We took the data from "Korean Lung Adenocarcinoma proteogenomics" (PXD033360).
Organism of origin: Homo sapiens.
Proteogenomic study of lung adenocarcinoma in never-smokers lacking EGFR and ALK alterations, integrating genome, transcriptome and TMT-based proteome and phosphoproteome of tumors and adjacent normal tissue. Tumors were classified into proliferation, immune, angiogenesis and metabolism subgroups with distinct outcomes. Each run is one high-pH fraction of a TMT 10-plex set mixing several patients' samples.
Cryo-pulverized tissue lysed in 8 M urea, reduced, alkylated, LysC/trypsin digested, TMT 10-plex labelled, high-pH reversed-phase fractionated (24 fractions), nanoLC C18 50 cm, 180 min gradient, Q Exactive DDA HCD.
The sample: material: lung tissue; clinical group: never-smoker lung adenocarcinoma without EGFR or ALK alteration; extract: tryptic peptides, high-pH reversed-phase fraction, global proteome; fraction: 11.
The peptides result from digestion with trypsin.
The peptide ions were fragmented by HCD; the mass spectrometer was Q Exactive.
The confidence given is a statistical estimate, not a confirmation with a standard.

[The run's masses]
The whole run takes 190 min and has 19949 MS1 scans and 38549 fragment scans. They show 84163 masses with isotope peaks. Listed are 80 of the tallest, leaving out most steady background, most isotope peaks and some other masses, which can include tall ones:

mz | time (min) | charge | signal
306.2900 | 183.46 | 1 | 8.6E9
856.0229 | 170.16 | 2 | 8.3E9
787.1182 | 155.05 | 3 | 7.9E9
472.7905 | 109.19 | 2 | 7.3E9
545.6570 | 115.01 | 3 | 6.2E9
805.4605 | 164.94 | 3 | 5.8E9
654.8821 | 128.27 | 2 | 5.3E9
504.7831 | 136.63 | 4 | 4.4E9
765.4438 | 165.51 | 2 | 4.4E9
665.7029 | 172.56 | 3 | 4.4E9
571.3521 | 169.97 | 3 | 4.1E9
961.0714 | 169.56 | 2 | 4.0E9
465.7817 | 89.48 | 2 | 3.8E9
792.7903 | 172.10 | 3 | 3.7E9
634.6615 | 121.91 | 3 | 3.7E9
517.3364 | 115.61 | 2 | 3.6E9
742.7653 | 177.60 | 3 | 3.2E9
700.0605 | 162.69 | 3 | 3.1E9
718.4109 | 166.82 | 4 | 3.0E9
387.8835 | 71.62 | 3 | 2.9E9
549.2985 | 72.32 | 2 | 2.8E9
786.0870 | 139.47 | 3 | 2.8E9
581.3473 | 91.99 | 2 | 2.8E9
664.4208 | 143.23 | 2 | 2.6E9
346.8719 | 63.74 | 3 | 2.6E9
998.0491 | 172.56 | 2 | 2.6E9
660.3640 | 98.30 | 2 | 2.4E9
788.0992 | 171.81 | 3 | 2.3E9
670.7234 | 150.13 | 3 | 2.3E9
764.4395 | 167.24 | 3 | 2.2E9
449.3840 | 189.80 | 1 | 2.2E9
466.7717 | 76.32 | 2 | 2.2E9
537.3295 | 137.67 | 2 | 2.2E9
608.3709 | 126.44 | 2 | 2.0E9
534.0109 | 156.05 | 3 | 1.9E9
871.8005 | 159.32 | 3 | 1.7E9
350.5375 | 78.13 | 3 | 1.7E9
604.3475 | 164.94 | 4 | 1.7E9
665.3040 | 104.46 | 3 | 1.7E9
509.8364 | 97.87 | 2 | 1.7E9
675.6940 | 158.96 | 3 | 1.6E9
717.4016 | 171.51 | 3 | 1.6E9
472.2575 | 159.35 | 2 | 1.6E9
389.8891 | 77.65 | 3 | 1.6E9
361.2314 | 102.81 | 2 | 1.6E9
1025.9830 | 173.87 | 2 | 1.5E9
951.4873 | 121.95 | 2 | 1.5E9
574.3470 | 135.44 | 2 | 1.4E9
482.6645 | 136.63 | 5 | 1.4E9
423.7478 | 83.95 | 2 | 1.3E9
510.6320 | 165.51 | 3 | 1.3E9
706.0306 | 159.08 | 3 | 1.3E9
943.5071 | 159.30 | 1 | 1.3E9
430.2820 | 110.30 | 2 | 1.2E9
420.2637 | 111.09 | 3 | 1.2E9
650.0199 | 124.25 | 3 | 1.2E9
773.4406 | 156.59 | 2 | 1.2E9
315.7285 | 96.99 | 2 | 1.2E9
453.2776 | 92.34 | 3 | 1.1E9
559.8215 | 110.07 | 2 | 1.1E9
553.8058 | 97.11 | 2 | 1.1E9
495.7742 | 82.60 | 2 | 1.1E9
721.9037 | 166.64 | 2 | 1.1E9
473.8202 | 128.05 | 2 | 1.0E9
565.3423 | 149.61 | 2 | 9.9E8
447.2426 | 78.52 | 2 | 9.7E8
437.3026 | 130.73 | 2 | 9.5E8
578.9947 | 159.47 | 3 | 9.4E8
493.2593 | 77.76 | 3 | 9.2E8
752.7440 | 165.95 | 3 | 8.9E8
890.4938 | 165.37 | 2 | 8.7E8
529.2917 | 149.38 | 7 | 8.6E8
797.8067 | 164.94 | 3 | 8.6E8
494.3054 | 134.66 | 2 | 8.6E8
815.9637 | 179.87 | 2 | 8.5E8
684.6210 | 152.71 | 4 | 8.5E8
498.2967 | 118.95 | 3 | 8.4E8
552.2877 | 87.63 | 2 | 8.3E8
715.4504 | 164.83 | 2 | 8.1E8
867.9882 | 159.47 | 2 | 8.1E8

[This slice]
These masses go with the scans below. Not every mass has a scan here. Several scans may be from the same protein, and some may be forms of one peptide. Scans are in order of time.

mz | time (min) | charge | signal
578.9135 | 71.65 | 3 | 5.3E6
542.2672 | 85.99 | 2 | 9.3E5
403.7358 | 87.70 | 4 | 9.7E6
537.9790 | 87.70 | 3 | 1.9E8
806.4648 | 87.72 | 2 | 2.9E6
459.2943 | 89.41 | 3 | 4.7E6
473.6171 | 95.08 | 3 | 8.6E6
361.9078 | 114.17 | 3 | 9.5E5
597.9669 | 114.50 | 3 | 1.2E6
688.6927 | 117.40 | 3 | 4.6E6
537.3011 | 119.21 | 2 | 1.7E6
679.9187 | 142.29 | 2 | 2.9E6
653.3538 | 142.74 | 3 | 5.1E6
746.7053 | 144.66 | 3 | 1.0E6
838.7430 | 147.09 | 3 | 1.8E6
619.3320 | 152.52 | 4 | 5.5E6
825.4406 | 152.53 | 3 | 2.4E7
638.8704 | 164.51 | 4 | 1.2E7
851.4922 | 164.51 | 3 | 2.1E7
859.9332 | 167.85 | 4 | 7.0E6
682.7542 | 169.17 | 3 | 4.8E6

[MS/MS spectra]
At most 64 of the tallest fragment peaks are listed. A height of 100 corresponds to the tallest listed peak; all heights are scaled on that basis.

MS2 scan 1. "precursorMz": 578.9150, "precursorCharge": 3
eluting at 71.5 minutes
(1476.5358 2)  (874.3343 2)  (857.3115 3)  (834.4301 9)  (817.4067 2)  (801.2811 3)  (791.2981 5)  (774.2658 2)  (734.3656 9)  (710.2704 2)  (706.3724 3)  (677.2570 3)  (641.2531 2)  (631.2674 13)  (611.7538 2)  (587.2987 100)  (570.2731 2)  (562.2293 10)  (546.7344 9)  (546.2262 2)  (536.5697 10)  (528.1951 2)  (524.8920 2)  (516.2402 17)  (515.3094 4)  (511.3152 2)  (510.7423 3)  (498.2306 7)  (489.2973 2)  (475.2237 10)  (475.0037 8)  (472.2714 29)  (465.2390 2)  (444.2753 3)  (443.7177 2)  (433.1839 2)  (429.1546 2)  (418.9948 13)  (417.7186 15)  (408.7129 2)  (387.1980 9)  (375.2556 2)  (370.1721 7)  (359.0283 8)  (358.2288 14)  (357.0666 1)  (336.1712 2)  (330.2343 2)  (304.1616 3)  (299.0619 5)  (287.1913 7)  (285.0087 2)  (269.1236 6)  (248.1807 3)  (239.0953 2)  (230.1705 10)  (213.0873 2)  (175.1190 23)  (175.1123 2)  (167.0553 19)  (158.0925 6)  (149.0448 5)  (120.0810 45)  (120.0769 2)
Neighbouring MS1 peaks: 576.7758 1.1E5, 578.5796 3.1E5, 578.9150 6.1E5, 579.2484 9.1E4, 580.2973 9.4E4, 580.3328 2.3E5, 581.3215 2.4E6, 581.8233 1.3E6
Fragment annotation: no assignments
Plausible peptides: unknown

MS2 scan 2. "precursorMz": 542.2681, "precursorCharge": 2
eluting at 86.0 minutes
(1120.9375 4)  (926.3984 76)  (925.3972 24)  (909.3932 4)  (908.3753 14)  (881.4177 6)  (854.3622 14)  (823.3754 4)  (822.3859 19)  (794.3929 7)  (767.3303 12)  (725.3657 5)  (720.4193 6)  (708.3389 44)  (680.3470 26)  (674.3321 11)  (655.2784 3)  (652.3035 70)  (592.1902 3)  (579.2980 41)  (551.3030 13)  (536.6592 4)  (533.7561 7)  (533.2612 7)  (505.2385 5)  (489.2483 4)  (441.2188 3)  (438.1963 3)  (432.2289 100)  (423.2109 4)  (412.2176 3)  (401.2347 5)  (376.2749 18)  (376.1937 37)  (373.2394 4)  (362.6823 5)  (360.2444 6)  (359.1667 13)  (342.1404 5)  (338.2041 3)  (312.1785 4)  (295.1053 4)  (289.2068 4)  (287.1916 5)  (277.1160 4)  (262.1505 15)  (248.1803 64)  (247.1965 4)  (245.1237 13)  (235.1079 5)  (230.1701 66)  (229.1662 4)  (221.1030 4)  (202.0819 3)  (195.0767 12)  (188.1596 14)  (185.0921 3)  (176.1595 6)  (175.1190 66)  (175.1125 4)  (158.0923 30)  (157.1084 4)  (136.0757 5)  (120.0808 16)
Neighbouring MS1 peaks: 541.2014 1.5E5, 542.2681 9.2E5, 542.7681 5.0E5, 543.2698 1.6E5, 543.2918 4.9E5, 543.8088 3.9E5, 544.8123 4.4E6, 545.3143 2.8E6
Fragment annotation:
y1: 175.1190
y2: 262.1505
y3: 376.1937
y4: 505.2385
y5: 652.3035
y6: 767.3303
b2: 432.2289
b3: 579.2980
b4: 708.3389
b5: 822.3859
y1-H2O: 157.1084
y1-NH3: 158.0923
y2-NH3: 245.1237
y3-NH3: 359.1667
a1: 289.2068
a3: 551.3030
a4: 680.3470
a5: 794.3929
parent-H2O^2: 533.2612
parent-NH3^2: 533.7561
internal NS: 202.0819
internal FE: 277.1160
imm. F: 120.0808
intact tag: 230.1701
Plausible peptides:
#1 [TMT6plex]-SDFENSR, 0.99

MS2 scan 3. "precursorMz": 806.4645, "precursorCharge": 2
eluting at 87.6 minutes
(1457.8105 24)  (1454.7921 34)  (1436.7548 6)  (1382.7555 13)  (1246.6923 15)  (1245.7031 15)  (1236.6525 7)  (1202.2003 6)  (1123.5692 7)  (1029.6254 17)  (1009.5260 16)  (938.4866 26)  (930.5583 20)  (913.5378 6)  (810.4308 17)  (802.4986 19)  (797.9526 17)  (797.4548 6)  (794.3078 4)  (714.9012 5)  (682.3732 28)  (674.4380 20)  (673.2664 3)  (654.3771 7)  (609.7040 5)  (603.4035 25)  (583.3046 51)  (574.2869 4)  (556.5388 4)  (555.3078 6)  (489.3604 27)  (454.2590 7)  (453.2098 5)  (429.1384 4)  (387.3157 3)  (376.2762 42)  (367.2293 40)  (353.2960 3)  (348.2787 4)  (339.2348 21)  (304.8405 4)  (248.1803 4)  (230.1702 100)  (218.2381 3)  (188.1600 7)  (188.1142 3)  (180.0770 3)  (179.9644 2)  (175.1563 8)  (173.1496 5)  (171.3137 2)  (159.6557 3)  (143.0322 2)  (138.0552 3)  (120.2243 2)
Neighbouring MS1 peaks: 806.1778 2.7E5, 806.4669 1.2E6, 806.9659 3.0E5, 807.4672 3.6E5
Fragment annotation:
y1: 376.2762
y2: 489.3604
y3: 603.4035
y4: 674.4380
y5: 802.4986
y6: 930.5583
y7: 1029.6254
y9: 1245.7031
b1: 367.2293
b2: 454.2590
b3: 583.3046
b4: 682.3732
b5: 810.4308
b6: 938.4866
b7: 1009.5260
b8: 1123.5692
b9: 1236.6525
y6-NH3: 913.5378
a1: 339.2348
a3: 555.3078
a4: 654.3771
parent-H2O^2: 797.4548
parent-NH3^2: 797.9526
intact tag: 230.1702
Plausible peptides:
#1 [TMT6plex]-HSEVQQANLK[TMT6plex], 0.99

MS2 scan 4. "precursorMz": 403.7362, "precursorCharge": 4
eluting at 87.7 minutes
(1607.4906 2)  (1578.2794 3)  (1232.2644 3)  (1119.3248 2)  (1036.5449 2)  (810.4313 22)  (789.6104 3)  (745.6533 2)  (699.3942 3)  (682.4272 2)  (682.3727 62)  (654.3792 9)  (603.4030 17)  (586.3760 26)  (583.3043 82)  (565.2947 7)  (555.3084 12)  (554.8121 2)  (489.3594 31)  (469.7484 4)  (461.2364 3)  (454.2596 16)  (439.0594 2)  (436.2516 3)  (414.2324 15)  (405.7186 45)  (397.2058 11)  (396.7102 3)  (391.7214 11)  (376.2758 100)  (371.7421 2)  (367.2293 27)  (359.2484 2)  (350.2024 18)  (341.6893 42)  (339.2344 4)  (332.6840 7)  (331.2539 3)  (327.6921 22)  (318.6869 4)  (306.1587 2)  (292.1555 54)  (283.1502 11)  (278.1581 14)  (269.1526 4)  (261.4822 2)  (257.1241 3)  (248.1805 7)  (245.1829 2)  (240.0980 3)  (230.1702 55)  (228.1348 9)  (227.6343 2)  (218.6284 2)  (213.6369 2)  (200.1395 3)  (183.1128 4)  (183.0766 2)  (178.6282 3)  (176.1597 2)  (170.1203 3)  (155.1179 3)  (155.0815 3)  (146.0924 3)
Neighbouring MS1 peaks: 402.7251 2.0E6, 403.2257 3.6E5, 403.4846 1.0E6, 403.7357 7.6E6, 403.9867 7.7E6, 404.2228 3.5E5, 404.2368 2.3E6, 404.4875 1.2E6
The same neutral mass as scan 3, at another charge and at about the same time. Shared peaks include scan 3's b1, b2, b3, b4, b5, y1, y2 and y3.
Fragment annotation:
y1: 376.2758
y2: 489.3594
y2^2: 245.1829
y3: 603.4030
b1: 367.2293
b2: 454.2596
b2^2: 227.6343
b3: 583.3043
b3^2: 292.1555
b4: 682.3727
b4^2: 341.6893
b5: 810.4313
b5^2: 405.7186
b6^2: 469.7484
y1-NH3: 359.2484
y3-NH3: 586.3760
b2-H2O: 436.2516
b2-H2O^2: 218.6284
b3-H2O: 565.2947
b3-H2O^2: 283.1502
b4-H2O^2: 332.6840
b5-H2O^2: 396.7102
b5-NH3^2: 397.2058
b6-NH3^2: 461.2364
a1: 339.2344
a3: 555.3084
a4: 654.3792
internal VQ-CO: 200.1395
internal VQ: 228.1348
internal QQ: 257.1241
intact tag: 230.1702
Plausible peptides:
#1 [TMT6plex]-HSEVQQANLK[TMT6plex], 0.99

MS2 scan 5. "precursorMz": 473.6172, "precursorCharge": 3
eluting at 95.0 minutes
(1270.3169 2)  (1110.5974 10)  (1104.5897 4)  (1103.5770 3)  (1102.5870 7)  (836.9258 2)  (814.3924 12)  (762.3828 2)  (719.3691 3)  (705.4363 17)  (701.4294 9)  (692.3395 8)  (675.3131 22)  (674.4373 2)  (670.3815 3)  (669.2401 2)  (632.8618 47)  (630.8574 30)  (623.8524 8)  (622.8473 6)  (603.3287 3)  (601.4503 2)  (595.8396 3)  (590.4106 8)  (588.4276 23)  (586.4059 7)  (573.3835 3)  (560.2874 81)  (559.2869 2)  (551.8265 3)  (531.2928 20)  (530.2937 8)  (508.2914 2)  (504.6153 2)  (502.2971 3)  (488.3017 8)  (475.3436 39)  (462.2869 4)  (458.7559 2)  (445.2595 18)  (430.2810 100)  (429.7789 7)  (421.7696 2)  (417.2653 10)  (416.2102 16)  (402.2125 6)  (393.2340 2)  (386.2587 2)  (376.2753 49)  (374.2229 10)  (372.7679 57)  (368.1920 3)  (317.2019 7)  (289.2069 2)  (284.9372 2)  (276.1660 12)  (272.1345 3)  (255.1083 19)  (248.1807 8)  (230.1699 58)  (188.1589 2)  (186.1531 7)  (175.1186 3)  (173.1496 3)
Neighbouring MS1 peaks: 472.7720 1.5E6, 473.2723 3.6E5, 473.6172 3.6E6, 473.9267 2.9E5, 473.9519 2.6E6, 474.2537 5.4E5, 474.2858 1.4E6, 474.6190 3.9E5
Fragment annotation:
y1: 376.2753
y2: 475.3436
y3: 588.4276
y4^2: 372.7679
y5^2: 430.2810
y8^2: 551.8265
b1: 317.2019
b2: 374.2229
b3: 445.2595
b4: 560.2874
b5: 675.3131
b6^2: 416.2102
y5-NH3^2: 421.7696
b6-NH3: 814.3924
a1: 289.2069
a3: 417.2653
internal DR: 272.1345
intact tag: 230.1699
Plausible peptides:
#1 [TMT6plex]-SGADDRLVK[TMT6plex], 0.99

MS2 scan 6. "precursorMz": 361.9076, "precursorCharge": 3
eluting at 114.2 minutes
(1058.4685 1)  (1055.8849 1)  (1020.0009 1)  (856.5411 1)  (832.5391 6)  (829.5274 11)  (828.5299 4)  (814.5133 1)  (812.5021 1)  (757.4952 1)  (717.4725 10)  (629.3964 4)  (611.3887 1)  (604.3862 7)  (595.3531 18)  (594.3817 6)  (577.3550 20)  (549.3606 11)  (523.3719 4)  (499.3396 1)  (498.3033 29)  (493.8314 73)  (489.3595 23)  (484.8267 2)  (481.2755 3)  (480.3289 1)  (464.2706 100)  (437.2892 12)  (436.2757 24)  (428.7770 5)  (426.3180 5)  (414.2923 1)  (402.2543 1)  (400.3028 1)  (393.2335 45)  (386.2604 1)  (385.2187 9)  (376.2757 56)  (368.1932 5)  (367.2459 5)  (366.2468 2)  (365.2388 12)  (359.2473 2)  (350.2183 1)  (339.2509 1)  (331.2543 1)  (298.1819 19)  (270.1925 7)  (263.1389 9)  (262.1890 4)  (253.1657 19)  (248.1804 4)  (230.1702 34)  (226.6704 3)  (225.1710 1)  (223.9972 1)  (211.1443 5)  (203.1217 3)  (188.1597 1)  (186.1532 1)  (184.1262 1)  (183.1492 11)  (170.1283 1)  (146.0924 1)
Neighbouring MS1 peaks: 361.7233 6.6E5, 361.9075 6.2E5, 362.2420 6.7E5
Fragment annotation:
y1: 376.2757
y2: 489.3595
y3: 604.3862
y4: 717.4725
y5^2: 437.2892
y6^2: 493.8314
b2: 211.1443
b3: 367.2459
b3^2: 184.1262
b4: 480.3289
b5: 595.3531
b5^2: 298.1819
y1-NH3: 359.2473
y5-NH3: 856.5411
y5-NH3^2: 428.7770
y6-H2O^2: 484.8267
b3-NH3: 350.2183
a2: 183.1492
a3: 339.2509
internal LR: 270.1925
internal RLD: 385.2187
internal LRLD: 498.3033
intact tag: 230.1702
Plausible peptides:
#1 PLRLDIK[TMT6plex], 0.99

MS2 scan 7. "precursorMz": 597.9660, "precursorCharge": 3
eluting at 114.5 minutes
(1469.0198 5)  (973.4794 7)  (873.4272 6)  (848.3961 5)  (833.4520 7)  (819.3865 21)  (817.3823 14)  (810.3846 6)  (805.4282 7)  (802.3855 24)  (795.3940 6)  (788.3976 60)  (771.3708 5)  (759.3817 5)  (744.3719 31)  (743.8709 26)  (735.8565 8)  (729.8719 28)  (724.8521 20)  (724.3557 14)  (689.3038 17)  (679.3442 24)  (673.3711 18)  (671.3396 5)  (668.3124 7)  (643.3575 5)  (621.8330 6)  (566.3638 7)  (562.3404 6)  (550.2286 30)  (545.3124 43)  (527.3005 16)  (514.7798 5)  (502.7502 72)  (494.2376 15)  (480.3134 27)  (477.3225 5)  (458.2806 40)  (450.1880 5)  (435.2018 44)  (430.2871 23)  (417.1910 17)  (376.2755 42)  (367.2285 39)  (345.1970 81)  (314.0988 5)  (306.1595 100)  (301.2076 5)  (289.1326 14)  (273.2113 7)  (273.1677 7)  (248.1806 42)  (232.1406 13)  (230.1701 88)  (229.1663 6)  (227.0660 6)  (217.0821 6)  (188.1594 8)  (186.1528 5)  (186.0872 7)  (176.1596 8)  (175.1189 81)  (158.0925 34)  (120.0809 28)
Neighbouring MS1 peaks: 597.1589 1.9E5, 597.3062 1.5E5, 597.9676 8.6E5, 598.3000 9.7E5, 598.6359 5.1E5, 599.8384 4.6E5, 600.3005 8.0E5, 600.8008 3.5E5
Fragment annotation:
y1: 175.1189
y2: 306.1595
y3: 435.2018
y4: 550.2286
y8^2: 502.7502
y12^2: 724.3557
b1: 345.1970
b2: 458.2806
b3: 545.3124
b4: 673.3711
b5: 788.3976
b7: 973.4794
b9^2: 621.8330
b10^2: 679.3442
b11^2: 743.8709
y1-NH3: 158.0925
y2-NH3: 289.1326
y3-H2O: 417.1910
y5-NH3: 689.3038
y6-NH3: 802.3855
y7-NH3: 873.4272
y8-NH3^2: 494.2376
b3-H2O: 527.3005
b5-NH3: 771.3708
a2: 430.2871
internal NA: 186.0872
intact tag: 230.1701
y12^2 isotope: 724.8521
b11^2 isotope: 744.3719
Plausible peptides:
#1 [TMT6plex]-DISQDNALRDEMR, 0.99

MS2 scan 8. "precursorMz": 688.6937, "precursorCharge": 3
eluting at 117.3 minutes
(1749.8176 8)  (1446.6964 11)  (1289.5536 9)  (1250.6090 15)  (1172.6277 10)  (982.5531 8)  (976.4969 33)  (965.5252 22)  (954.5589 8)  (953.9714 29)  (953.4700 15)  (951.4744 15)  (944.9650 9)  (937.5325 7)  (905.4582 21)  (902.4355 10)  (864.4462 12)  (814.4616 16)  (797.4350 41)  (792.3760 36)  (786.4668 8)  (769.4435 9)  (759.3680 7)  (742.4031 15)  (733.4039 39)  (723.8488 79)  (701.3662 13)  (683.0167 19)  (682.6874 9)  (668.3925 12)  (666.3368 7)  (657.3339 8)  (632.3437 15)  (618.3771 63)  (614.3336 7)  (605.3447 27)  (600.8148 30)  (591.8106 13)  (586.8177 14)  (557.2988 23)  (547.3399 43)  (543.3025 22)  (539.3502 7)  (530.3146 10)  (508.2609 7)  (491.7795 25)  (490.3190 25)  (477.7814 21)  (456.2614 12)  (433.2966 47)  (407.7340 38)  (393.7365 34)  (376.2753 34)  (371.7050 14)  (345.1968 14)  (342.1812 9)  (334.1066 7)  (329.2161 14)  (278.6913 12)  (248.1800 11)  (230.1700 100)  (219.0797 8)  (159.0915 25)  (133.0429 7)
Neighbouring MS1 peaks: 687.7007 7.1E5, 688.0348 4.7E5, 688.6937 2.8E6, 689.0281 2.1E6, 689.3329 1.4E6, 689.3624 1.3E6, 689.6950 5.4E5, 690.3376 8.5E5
Fragment annotation:
y1: 376.2753
y2: 433.2966
y3: 547.3399
y4: 618.3771
y5: 733.4039
y6: 864.4462
y7: 951.4744
y10: 1250.6090
b3^2: 278.6913
b5: 814.4616
b5^2: 407.7340
b6^2: 456.2614
b7: 982.5531
b7^2: 491.7795
b8^2: 557.2988
b9^2: 600.8148
b10^2: 666.3368
b11: 1446.6964
b11^2: 723.8488
b12^2: 759.3680
y3-NH3: 530.3146
b3-NH3: 539.3502
b4-NH3: 668.3925
b5-NH3: 797.4350
b7-NH3: 965.5252
b9-H2O^2: 591.8106
b10-H2O^2: 657.3339
a5: 786.4668
a7: 954.5589
parent-H2O^3: 682.6874
parent-NH3^3: 683.0167
internal MS: 219.0797
internal SMD: 334.1066
intact tag: 230.1700
Plausible peptides:
#1 [TMT6plex]-LGREEPAMSMDANGK[TMT6plex], 0.99

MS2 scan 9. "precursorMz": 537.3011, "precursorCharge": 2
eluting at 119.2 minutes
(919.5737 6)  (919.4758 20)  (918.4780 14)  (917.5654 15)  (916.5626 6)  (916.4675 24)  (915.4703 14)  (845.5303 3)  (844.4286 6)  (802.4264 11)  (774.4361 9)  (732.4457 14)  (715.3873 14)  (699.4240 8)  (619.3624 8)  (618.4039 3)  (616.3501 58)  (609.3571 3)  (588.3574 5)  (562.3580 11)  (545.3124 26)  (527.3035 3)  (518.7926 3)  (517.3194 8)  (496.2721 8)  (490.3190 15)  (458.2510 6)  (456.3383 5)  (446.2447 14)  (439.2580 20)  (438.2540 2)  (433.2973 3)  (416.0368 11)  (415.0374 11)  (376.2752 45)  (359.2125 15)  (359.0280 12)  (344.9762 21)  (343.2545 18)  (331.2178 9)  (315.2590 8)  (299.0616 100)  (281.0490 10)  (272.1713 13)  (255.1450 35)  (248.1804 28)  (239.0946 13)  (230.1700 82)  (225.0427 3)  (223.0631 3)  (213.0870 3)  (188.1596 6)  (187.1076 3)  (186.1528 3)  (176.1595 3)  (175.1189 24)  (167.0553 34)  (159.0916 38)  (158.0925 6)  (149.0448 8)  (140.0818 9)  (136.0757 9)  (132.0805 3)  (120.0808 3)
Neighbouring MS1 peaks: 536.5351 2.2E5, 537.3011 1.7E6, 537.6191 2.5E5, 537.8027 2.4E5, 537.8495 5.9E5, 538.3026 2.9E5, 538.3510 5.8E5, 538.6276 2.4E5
Fragment annotation:
y1: 175.1189
y2: 272.1713
y3: 458.2510
y6: 715.3873
b1: 359.2125
b2: 446.2447
b3: 545.3124
b4: 616.3501
b5: 802.4264
y1-NH3: 158.0925
y2-NH3: 255.1450
b3-H2O: 527.3035
a1: 331.2178
a3: 517.3194
a4: 588.3574
a5: 774.4361
imm. W: 159.0916
intact tag: 230.1700
Plausible peptides:
#1 [TMT6plex]-ESVAWPR, 0.99

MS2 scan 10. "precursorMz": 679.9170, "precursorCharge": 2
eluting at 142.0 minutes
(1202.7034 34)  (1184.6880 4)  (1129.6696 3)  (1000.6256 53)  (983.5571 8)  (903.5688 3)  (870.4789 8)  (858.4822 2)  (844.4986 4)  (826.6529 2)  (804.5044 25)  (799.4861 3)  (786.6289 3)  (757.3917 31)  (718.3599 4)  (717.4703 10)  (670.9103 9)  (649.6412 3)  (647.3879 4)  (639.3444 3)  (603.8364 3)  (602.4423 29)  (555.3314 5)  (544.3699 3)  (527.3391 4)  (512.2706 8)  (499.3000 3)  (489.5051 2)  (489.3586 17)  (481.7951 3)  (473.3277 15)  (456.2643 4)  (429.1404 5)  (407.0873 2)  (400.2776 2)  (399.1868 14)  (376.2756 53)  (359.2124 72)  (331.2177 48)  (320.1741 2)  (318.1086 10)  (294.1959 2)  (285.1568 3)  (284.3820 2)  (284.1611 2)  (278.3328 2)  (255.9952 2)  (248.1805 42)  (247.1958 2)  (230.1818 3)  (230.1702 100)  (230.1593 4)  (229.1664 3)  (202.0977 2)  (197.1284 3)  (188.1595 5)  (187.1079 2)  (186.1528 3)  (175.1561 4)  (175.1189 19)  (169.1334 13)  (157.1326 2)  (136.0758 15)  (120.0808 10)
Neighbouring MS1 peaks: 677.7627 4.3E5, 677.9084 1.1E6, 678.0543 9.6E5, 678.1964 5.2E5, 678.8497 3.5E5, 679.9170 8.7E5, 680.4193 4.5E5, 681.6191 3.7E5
Fragment annotation:
y1: 376.2756
y2: 489.3586
y3: 602.4423
y4: 717.4703
y5: 804.5044
y6: 903.5688
y7: 1000.6256
b1: 359.2124
b2: 456.2643
b3: 555.3314
b5: 757.3917
b6: 870.4789
b7: 983.5571
a1: 331.2177
a3: 527.3391
parent-H2O^2: 670.9103
internal PV-CO: 169.1334
internal VS: 187.1079
internal PV: 197.1284
internal PVS: 284.1611
internal PVSD: 399.1868
internal PVSDI: 512.2706
intact tag: 230.1702
Plausible peptides:
#1 [TMT6plex]-EPVSDILK[TMT6plex], 0.99

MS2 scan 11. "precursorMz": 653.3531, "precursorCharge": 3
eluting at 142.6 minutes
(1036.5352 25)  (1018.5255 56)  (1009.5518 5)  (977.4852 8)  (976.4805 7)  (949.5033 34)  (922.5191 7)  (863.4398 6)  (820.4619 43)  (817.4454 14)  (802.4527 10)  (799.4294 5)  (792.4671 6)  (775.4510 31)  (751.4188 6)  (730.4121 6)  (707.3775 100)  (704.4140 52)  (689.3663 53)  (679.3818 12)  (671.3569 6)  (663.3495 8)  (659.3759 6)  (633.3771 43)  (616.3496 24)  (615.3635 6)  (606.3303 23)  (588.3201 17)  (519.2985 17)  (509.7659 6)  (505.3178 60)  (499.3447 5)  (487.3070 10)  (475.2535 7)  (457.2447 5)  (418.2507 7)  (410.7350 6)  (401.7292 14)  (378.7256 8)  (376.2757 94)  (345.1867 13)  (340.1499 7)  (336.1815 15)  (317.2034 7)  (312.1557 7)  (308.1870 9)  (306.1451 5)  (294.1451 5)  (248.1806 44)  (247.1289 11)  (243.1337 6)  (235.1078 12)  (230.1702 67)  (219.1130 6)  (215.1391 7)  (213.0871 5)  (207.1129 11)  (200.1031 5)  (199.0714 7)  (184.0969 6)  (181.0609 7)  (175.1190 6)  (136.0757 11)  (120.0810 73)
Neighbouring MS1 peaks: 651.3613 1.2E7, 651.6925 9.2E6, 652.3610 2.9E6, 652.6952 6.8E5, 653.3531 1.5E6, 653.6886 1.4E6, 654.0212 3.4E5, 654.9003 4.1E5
Fragment annotation:
y1: 376.2757
y2: 505.3178
y3: 633.3771
y4: 704.4140
y5: 775.4510
y6: 922.5191
y7: 1009.5518
b1: 317.2034
b2: 418.2507
b3: 519.2985
b4: 606.3303
b5: 707.3775
b6: 820.4619
b7: 949.5033
b8: 1036.5352
y2-H2O: 487.3070
y3-H2O: 615.3635
y3-NH3: 616.3496
y3-H2O^2: 308.1870
b4-H2O: 588.3201
b5-H2O: 689.3663
b6-H2O: 802.4527
b8-H2O: 1018.5255
a5: 679.3818
a6: 792.4671
internal AQ: 200.1031
internal SF-CO: 207.1129
internal TI: 215.1391
internal FA: 219.1130
internal SF: 235.1078
internal IE: 243.1337
internal SFA: 306.1451
imm. F: 120.0810
intact tag: 230.1702
Plausible peptides:
#1 [TMT6plex]-STTSTIESFAAQEK[TMT6plex], 0.99

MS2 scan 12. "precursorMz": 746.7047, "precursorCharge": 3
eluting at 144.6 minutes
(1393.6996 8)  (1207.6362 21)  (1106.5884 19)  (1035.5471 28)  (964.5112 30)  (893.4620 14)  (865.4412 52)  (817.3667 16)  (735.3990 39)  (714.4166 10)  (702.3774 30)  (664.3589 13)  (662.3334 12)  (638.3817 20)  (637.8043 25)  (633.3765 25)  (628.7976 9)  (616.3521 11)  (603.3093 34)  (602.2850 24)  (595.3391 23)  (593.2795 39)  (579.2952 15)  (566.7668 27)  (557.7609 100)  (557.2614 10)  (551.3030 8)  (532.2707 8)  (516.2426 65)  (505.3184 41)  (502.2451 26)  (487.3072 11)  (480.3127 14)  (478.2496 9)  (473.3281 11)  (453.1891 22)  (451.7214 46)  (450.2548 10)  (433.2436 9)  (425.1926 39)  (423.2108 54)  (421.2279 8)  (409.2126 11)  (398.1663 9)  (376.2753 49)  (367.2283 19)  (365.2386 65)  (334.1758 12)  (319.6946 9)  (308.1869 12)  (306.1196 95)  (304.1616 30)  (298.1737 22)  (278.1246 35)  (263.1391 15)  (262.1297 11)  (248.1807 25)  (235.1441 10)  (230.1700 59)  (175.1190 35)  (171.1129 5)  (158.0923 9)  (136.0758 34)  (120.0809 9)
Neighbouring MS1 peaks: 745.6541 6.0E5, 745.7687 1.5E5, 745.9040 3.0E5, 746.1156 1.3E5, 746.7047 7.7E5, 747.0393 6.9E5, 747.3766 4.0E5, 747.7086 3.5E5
Fragment annotation:
y1: 175.1190
y2: 304.1616
y4: 532.2707
y5: 603.3093
y6: 702.3774
y7: 865.4412
y8: 964.5112
y9: 1035.5471
y10: 1106.5884
y11: 1207.6362
y13: 1393.6996
b5^2: 423.2108
b6^2: 451.7214
b7^2: 516.2426
b8^2: 566.7668
b9^2: 602.2850
b10^2: 637.8043
y1-NH3: 158.0923
b8-H2O^2: 557.7609
b9-H2O^2: 593.2795
b10-H2O^2: 628.7976
internal AV: 171.1129
internal VY-CO: 235.1441
internal VY: 263.1391
internal AVY: 334.1758
internal AVYV: 433.2436
imm. F: 120.0809
imm. Y: 136.0758
intact tag: 230.1700
Plausible peptides:
#1 [TMT6plex]-Q[Ammonia-loss]GHFYGETAAVYVAVEER, 0.70

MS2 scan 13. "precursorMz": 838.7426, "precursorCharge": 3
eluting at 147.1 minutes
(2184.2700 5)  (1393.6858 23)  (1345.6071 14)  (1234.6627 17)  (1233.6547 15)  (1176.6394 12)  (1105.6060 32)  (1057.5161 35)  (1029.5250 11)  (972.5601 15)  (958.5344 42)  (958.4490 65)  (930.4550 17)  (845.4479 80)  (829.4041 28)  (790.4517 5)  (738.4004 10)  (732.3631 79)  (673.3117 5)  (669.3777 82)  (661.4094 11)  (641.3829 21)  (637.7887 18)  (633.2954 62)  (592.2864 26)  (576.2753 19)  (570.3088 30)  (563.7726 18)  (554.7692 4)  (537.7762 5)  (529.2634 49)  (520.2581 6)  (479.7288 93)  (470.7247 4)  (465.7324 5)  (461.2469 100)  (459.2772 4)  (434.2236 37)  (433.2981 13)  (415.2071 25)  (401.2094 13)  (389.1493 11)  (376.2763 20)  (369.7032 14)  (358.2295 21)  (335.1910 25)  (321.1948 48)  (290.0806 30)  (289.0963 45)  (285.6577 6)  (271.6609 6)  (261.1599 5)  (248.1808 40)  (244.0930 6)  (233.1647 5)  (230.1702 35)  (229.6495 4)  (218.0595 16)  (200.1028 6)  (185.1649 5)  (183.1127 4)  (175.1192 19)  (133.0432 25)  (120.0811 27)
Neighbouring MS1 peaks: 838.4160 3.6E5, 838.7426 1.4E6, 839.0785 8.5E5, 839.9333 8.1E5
Fragment annotation:
y1: 175.1192
y4: 461.2469
y5: 576.2753
y6: 633.2954
y7: 732.3631
y8: 845.4479
y9: 958.5344
y10: 1105.6060
y11: 1176.6394
y12: 1233.6547
y13: 1393.6858
b1: 358.2295
b3-CH4SO: 570.3088
b4-CH4SO: 669.3777
b5-CH4SO: 829.4041
b6-CH4SO: 958.4490
b7-CH4SO: 1057.5161
b10-CH4SO: 1345.6071
internal GDA: 244.0930
internal C[Carbamidomethyl]GA: 289.0963
internal EVC[Carbamidomethyl]: 389.1493
imm. F: 120.0811
imm. C(cam): 133.0432
intact tag: 230.1702
y12 isotope: 1234.6627
Plausible peptides:
#1 [TMT6plex]-QM[Oxidation]EVC[Carbamidomethyl]EVC[Carbamidomethyl]GAFLIVGDAQSR, 0.90

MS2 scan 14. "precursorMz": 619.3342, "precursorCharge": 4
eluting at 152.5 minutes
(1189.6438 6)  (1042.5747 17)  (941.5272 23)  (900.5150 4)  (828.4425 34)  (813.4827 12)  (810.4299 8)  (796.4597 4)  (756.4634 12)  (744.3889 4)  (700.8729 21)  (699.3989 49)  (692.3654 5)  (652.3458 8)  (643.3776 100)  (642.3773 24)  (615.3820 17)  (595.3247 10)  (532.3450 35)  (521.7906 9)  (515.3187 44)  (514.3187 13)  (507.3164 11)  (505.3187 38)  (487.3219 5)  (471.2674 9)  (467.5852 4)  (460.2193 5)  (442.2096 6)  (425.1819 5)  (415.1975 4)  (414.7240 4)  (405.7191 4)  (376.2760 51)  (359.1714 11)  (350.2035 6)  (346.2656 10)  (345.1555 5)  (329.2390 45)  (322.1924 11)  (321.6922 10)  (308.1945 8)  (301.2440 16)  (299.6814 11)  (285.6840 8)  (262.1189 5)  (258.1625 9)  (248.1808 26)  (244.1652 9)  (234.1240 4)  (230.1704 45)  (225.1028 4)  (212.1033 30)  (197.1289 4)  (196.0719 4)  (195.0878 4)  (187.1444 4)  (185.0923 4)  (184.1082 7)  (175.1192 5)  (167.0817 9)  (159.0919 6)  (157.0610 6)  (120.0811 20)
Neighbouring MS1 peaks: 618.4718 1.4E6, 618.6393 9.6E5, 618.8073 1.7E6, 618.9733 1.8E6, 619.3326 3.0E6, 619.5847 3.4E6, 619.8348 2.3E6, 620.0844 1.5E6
Fragment annotation:
y1: 376.2760
y2: 505.3187
y3: 642.3773
y3^2: 321.6922
y4: 699.3989
y4^2: 350.2035
y5: 828.4425
y5^2: 414.7240
y6: 941.5272
y6^2: 471.2674
y7: 1042.5747
y7^2: 521.7906
y8: 1189.6438
y8^2: 595.3247
y9^2: 652.3458
y10^2: 700.8729
y10^3: 467.5852
y11^2: 744.3889
b1: 329.2390
b2: 515.3187
b3: 643.3776
b4: 756.4634
b5: 813.4827
b6: 900.5150
y5-H2O: 810.4299
y5-H2O^2: 405.7191
y10-NH3^2: 692.3654
b5-NH3: 796.4597
a1: 301.2440
a2: 487.3219
a3: 615.3820
internal SP-H2O: 167.0817
internal PN-CO: 184.1082
internal SP: 185.0923
internal GH: 195.0878
internal PN: 212.1033
internal NF-CO: 234.1240
internal NF: 262.1189
internal PNF: 359.1714
internal PNFT: 460.2193
imm. F: 120.0811
imm. W: 159.0919
intact tag: 230.1704
Plausible peptides:
#1 [TMT6plex]-VWQLGSSSPNFTLEGHEK[TMT6plex], 0.99

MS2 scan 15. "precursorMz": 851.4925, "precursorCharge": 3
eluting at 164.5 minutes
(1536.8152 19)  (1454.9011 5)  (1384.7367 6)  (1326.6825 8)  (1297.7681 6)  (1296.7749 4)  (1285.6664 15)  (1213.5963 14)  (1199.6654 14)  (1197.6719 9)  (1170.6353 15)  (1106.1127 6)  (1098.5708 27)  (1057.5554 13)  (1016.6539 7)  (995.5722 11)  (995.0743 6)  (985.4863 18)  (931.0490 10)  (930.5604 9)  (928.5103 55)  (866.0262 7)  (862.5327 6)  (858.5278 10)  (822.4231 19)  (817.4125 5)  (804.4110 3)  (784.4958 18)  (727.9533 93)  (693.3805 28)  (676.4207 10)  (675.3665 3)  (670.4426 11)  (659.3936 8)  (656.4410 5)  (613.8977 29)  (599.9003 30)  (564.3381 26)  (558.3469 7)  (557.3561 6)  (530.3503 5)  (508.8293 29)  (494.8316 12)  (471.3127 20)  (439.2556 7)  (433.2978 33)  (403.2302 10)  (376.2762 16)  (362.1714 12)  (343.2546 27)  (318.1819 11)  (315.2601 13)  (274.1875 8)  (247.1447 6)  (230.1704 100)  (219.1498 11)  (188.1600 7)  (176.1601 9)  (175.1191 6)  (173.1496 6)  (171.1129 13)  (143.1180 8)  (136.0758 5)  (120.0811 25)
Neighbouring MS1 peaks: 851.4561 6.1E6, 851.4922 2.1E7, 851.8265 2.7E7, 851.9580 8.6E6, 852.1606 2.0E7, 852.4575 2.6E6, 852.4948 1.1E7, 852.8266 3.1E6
Fragment annotation:
y1: 376.2762
y2: 433.2978
y3: 564.3381
y4: 693.3805
y5: 822.4231
y6: 985.4863
y7: 1098.5708
y8: 1213.5963
y9: 1326.6825
y11: 1536.8152
b1: 343.2546
b2: 471.3127
b3: 558.3469
b4: 659.3936
b5: 1016.6539
b5^2: 508.8293
b6^2: 557.3561
b7^2: 613.8977
b8^2: 670.4426
b9: 1454.9011
b9^2: 727.9533
b10^2: 784.4958
b11^2: 866.0262
b13^2: 995.0743
y4-H2O: 675.3665
y5-H2O: 804.4110
a1: 315.2601
a3: 530.3503
internal PIID: 439.2556
imm. Y: 136.0758
intact tag: 230.1704
b13^2 isotope: 995.5722
Plausible peptides:
#1 [TMT6plex]-LQSTK[TMT6plex]PIIDLYEEMGK[TMT6plex], 0.99

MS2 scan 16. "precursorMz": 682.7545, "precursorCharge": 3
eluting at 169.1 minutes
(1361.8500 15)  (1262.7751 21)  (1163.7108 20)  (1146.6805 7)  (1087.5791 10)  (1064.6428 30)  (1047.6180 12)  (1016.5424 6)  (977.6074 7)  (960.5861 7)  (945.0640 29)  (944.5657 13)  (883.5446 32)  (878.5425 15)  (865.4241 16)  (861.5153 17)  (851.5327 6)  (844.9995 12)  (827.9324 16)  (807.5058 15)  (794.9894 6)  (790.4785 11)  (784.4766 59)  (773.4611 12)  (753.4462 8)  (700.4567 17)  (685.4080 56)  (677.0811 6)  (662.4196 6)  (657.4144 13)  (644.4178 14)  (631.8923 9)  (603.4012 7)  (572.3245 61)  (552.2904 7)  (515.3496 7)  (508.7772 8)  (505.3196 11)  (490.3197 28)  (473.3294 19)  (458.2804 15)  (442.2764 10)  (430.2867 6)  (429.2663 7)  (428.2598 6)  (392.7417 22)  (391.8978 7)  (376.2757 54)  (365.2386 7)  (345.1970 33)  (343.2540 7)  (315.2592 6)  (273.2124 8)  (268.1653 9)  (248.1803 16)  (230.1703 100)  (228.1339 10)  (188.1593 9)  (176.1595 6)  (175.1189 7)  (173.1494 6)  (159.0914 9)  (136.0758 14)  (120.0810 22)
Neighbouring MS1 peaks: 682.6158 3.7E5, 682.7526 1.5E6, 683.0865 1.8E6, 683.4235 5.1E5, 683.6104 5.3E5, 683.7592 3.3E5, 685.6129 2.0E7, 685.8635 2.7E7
Fragment annotation:
y1: 376.2757
y5: 807.5058
y6: 878.5425
y7: 977.6074
y8: 1064.6428
y9: 1163.7108
y10: 1262.7751
y10^2: 631.8923
y11: 1361.8500
y13^2: 794.9894
y14^2: 851.5327
b1: 345.1970
b2: 458.2804
b3: 572.3245
b4: 685.4080
b5: 784.4766
b6: 883.5446
y2-NH3: 515.3496
y3-NH3: 662.4196
y5-NH3: 790.4785
y6-NH3: 861.5153
y7-NH3: 960.5861
y8-NH3: 1047.6180
y9-NH3: 1146.6805
a2: 430.2867
a4: 657.4144
parent-NH3^3: 677.0811
internal LN: 228.1339
imm. F: 120.0810
intact tag: 230.1703
Plausible peptides:
#1 [TMT6plex]-DLNIVVVSVAGAFRK[TMT6plex], 0.99

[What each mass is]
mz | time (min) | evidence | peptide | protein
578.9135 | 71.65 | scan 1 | no label | -
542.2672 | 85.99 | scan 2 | [TMT6plex]-SDFENSR | PIGR
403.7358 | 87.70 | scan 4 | [TMT6plex]-HSEVQQANLK[TMT6plex] | COPB2
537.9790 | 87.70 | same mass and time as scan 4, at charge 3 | [TMT6plex]-HSEVQQANLK[TMT6plex] | COPB2
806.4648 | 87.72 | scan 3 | [TMT6plex]-HSEVQQANLK[TMT6plex] | COPB2
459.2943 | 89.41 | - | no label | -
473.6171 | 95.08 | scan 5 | [TMT6plex]-SGADDRLVK[TMT6plex] | COPB2
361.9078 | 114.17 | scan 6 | PLRLDIK[TMT6plex] | COPB2
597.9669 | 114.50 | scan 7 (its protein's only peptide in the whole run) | [TMT6plex]-DISQDNALRDEMR | SH3BGRL3 (rests on one peptide)
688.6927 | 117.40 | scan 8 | [TMT6plex]-LGREEPAMSMDANGK[TMT6plex] | COPB2
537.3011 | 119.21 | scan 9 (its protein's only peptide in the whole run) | [TMT6plex]-ESVAWPR | PHRF1 (rests on one peptide)
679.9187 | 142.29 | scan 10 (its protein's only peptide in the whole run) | [TMT6plex]-EPVSDILK[TMT6plex] | ENPP1 (rests on one peptide)
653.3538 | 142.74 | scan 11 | [TMT6plex]-STTSTIESFAAQEK[TMT6plex] | LUC7L3
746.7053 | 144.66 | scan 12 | [TMT6plex]-Q[Ammonia-loss]GHFYGETAAVYVAVEER (uncertain) | PIGR, if the peptide is right
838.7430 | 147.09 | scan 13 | [TMT6plex]-QM[Oxidation]EVC[Carbamidomethyl]EVC[Carbamidomethyl]GAFLIVGDAQSR | LUC7L3
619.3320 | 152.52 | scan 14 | [TMT6plex]-VWQLGSSSPNFTLEGHEK[TMT6plex] | COPB2
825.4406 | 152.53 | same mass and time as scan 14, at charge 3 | [TMT6plex]-VWQLGSSSPNFTLEGHEK[TMT6plex] | COPB2
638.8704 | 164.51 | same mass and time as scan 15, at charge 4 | [TMT6plex]-LQSTK[TMT6plex]PIIDLYEEMGK[TMT6plex] | CMPK1
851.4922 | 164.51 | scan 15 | [TMT6plex]-LQSTK[TMT6plex]PIIDLYEEMGK[TMT6plex] | CMPK1
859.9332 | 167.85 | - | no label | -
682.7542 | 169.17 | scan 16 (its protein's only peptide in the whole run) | [TMT6plex]-DLNIVVVSVAGAFRK[TMT6plex] | ATL2 (rests on one peptide)

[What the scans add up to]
- Scans 3, 4, 5, 6, 8 and 14: 5 peptides of Coatomer subunit beta' (COPB2, P35606). These scans cover residues 2-8, 169-186, 204-212, 299-313 and 319-328 of its 906 residues.
- Scans 11 and 13: 2 peptides of Luc7-like protein 3 (LUC7L3, O95232). These scans cover residues 174-207 of its 432 residues.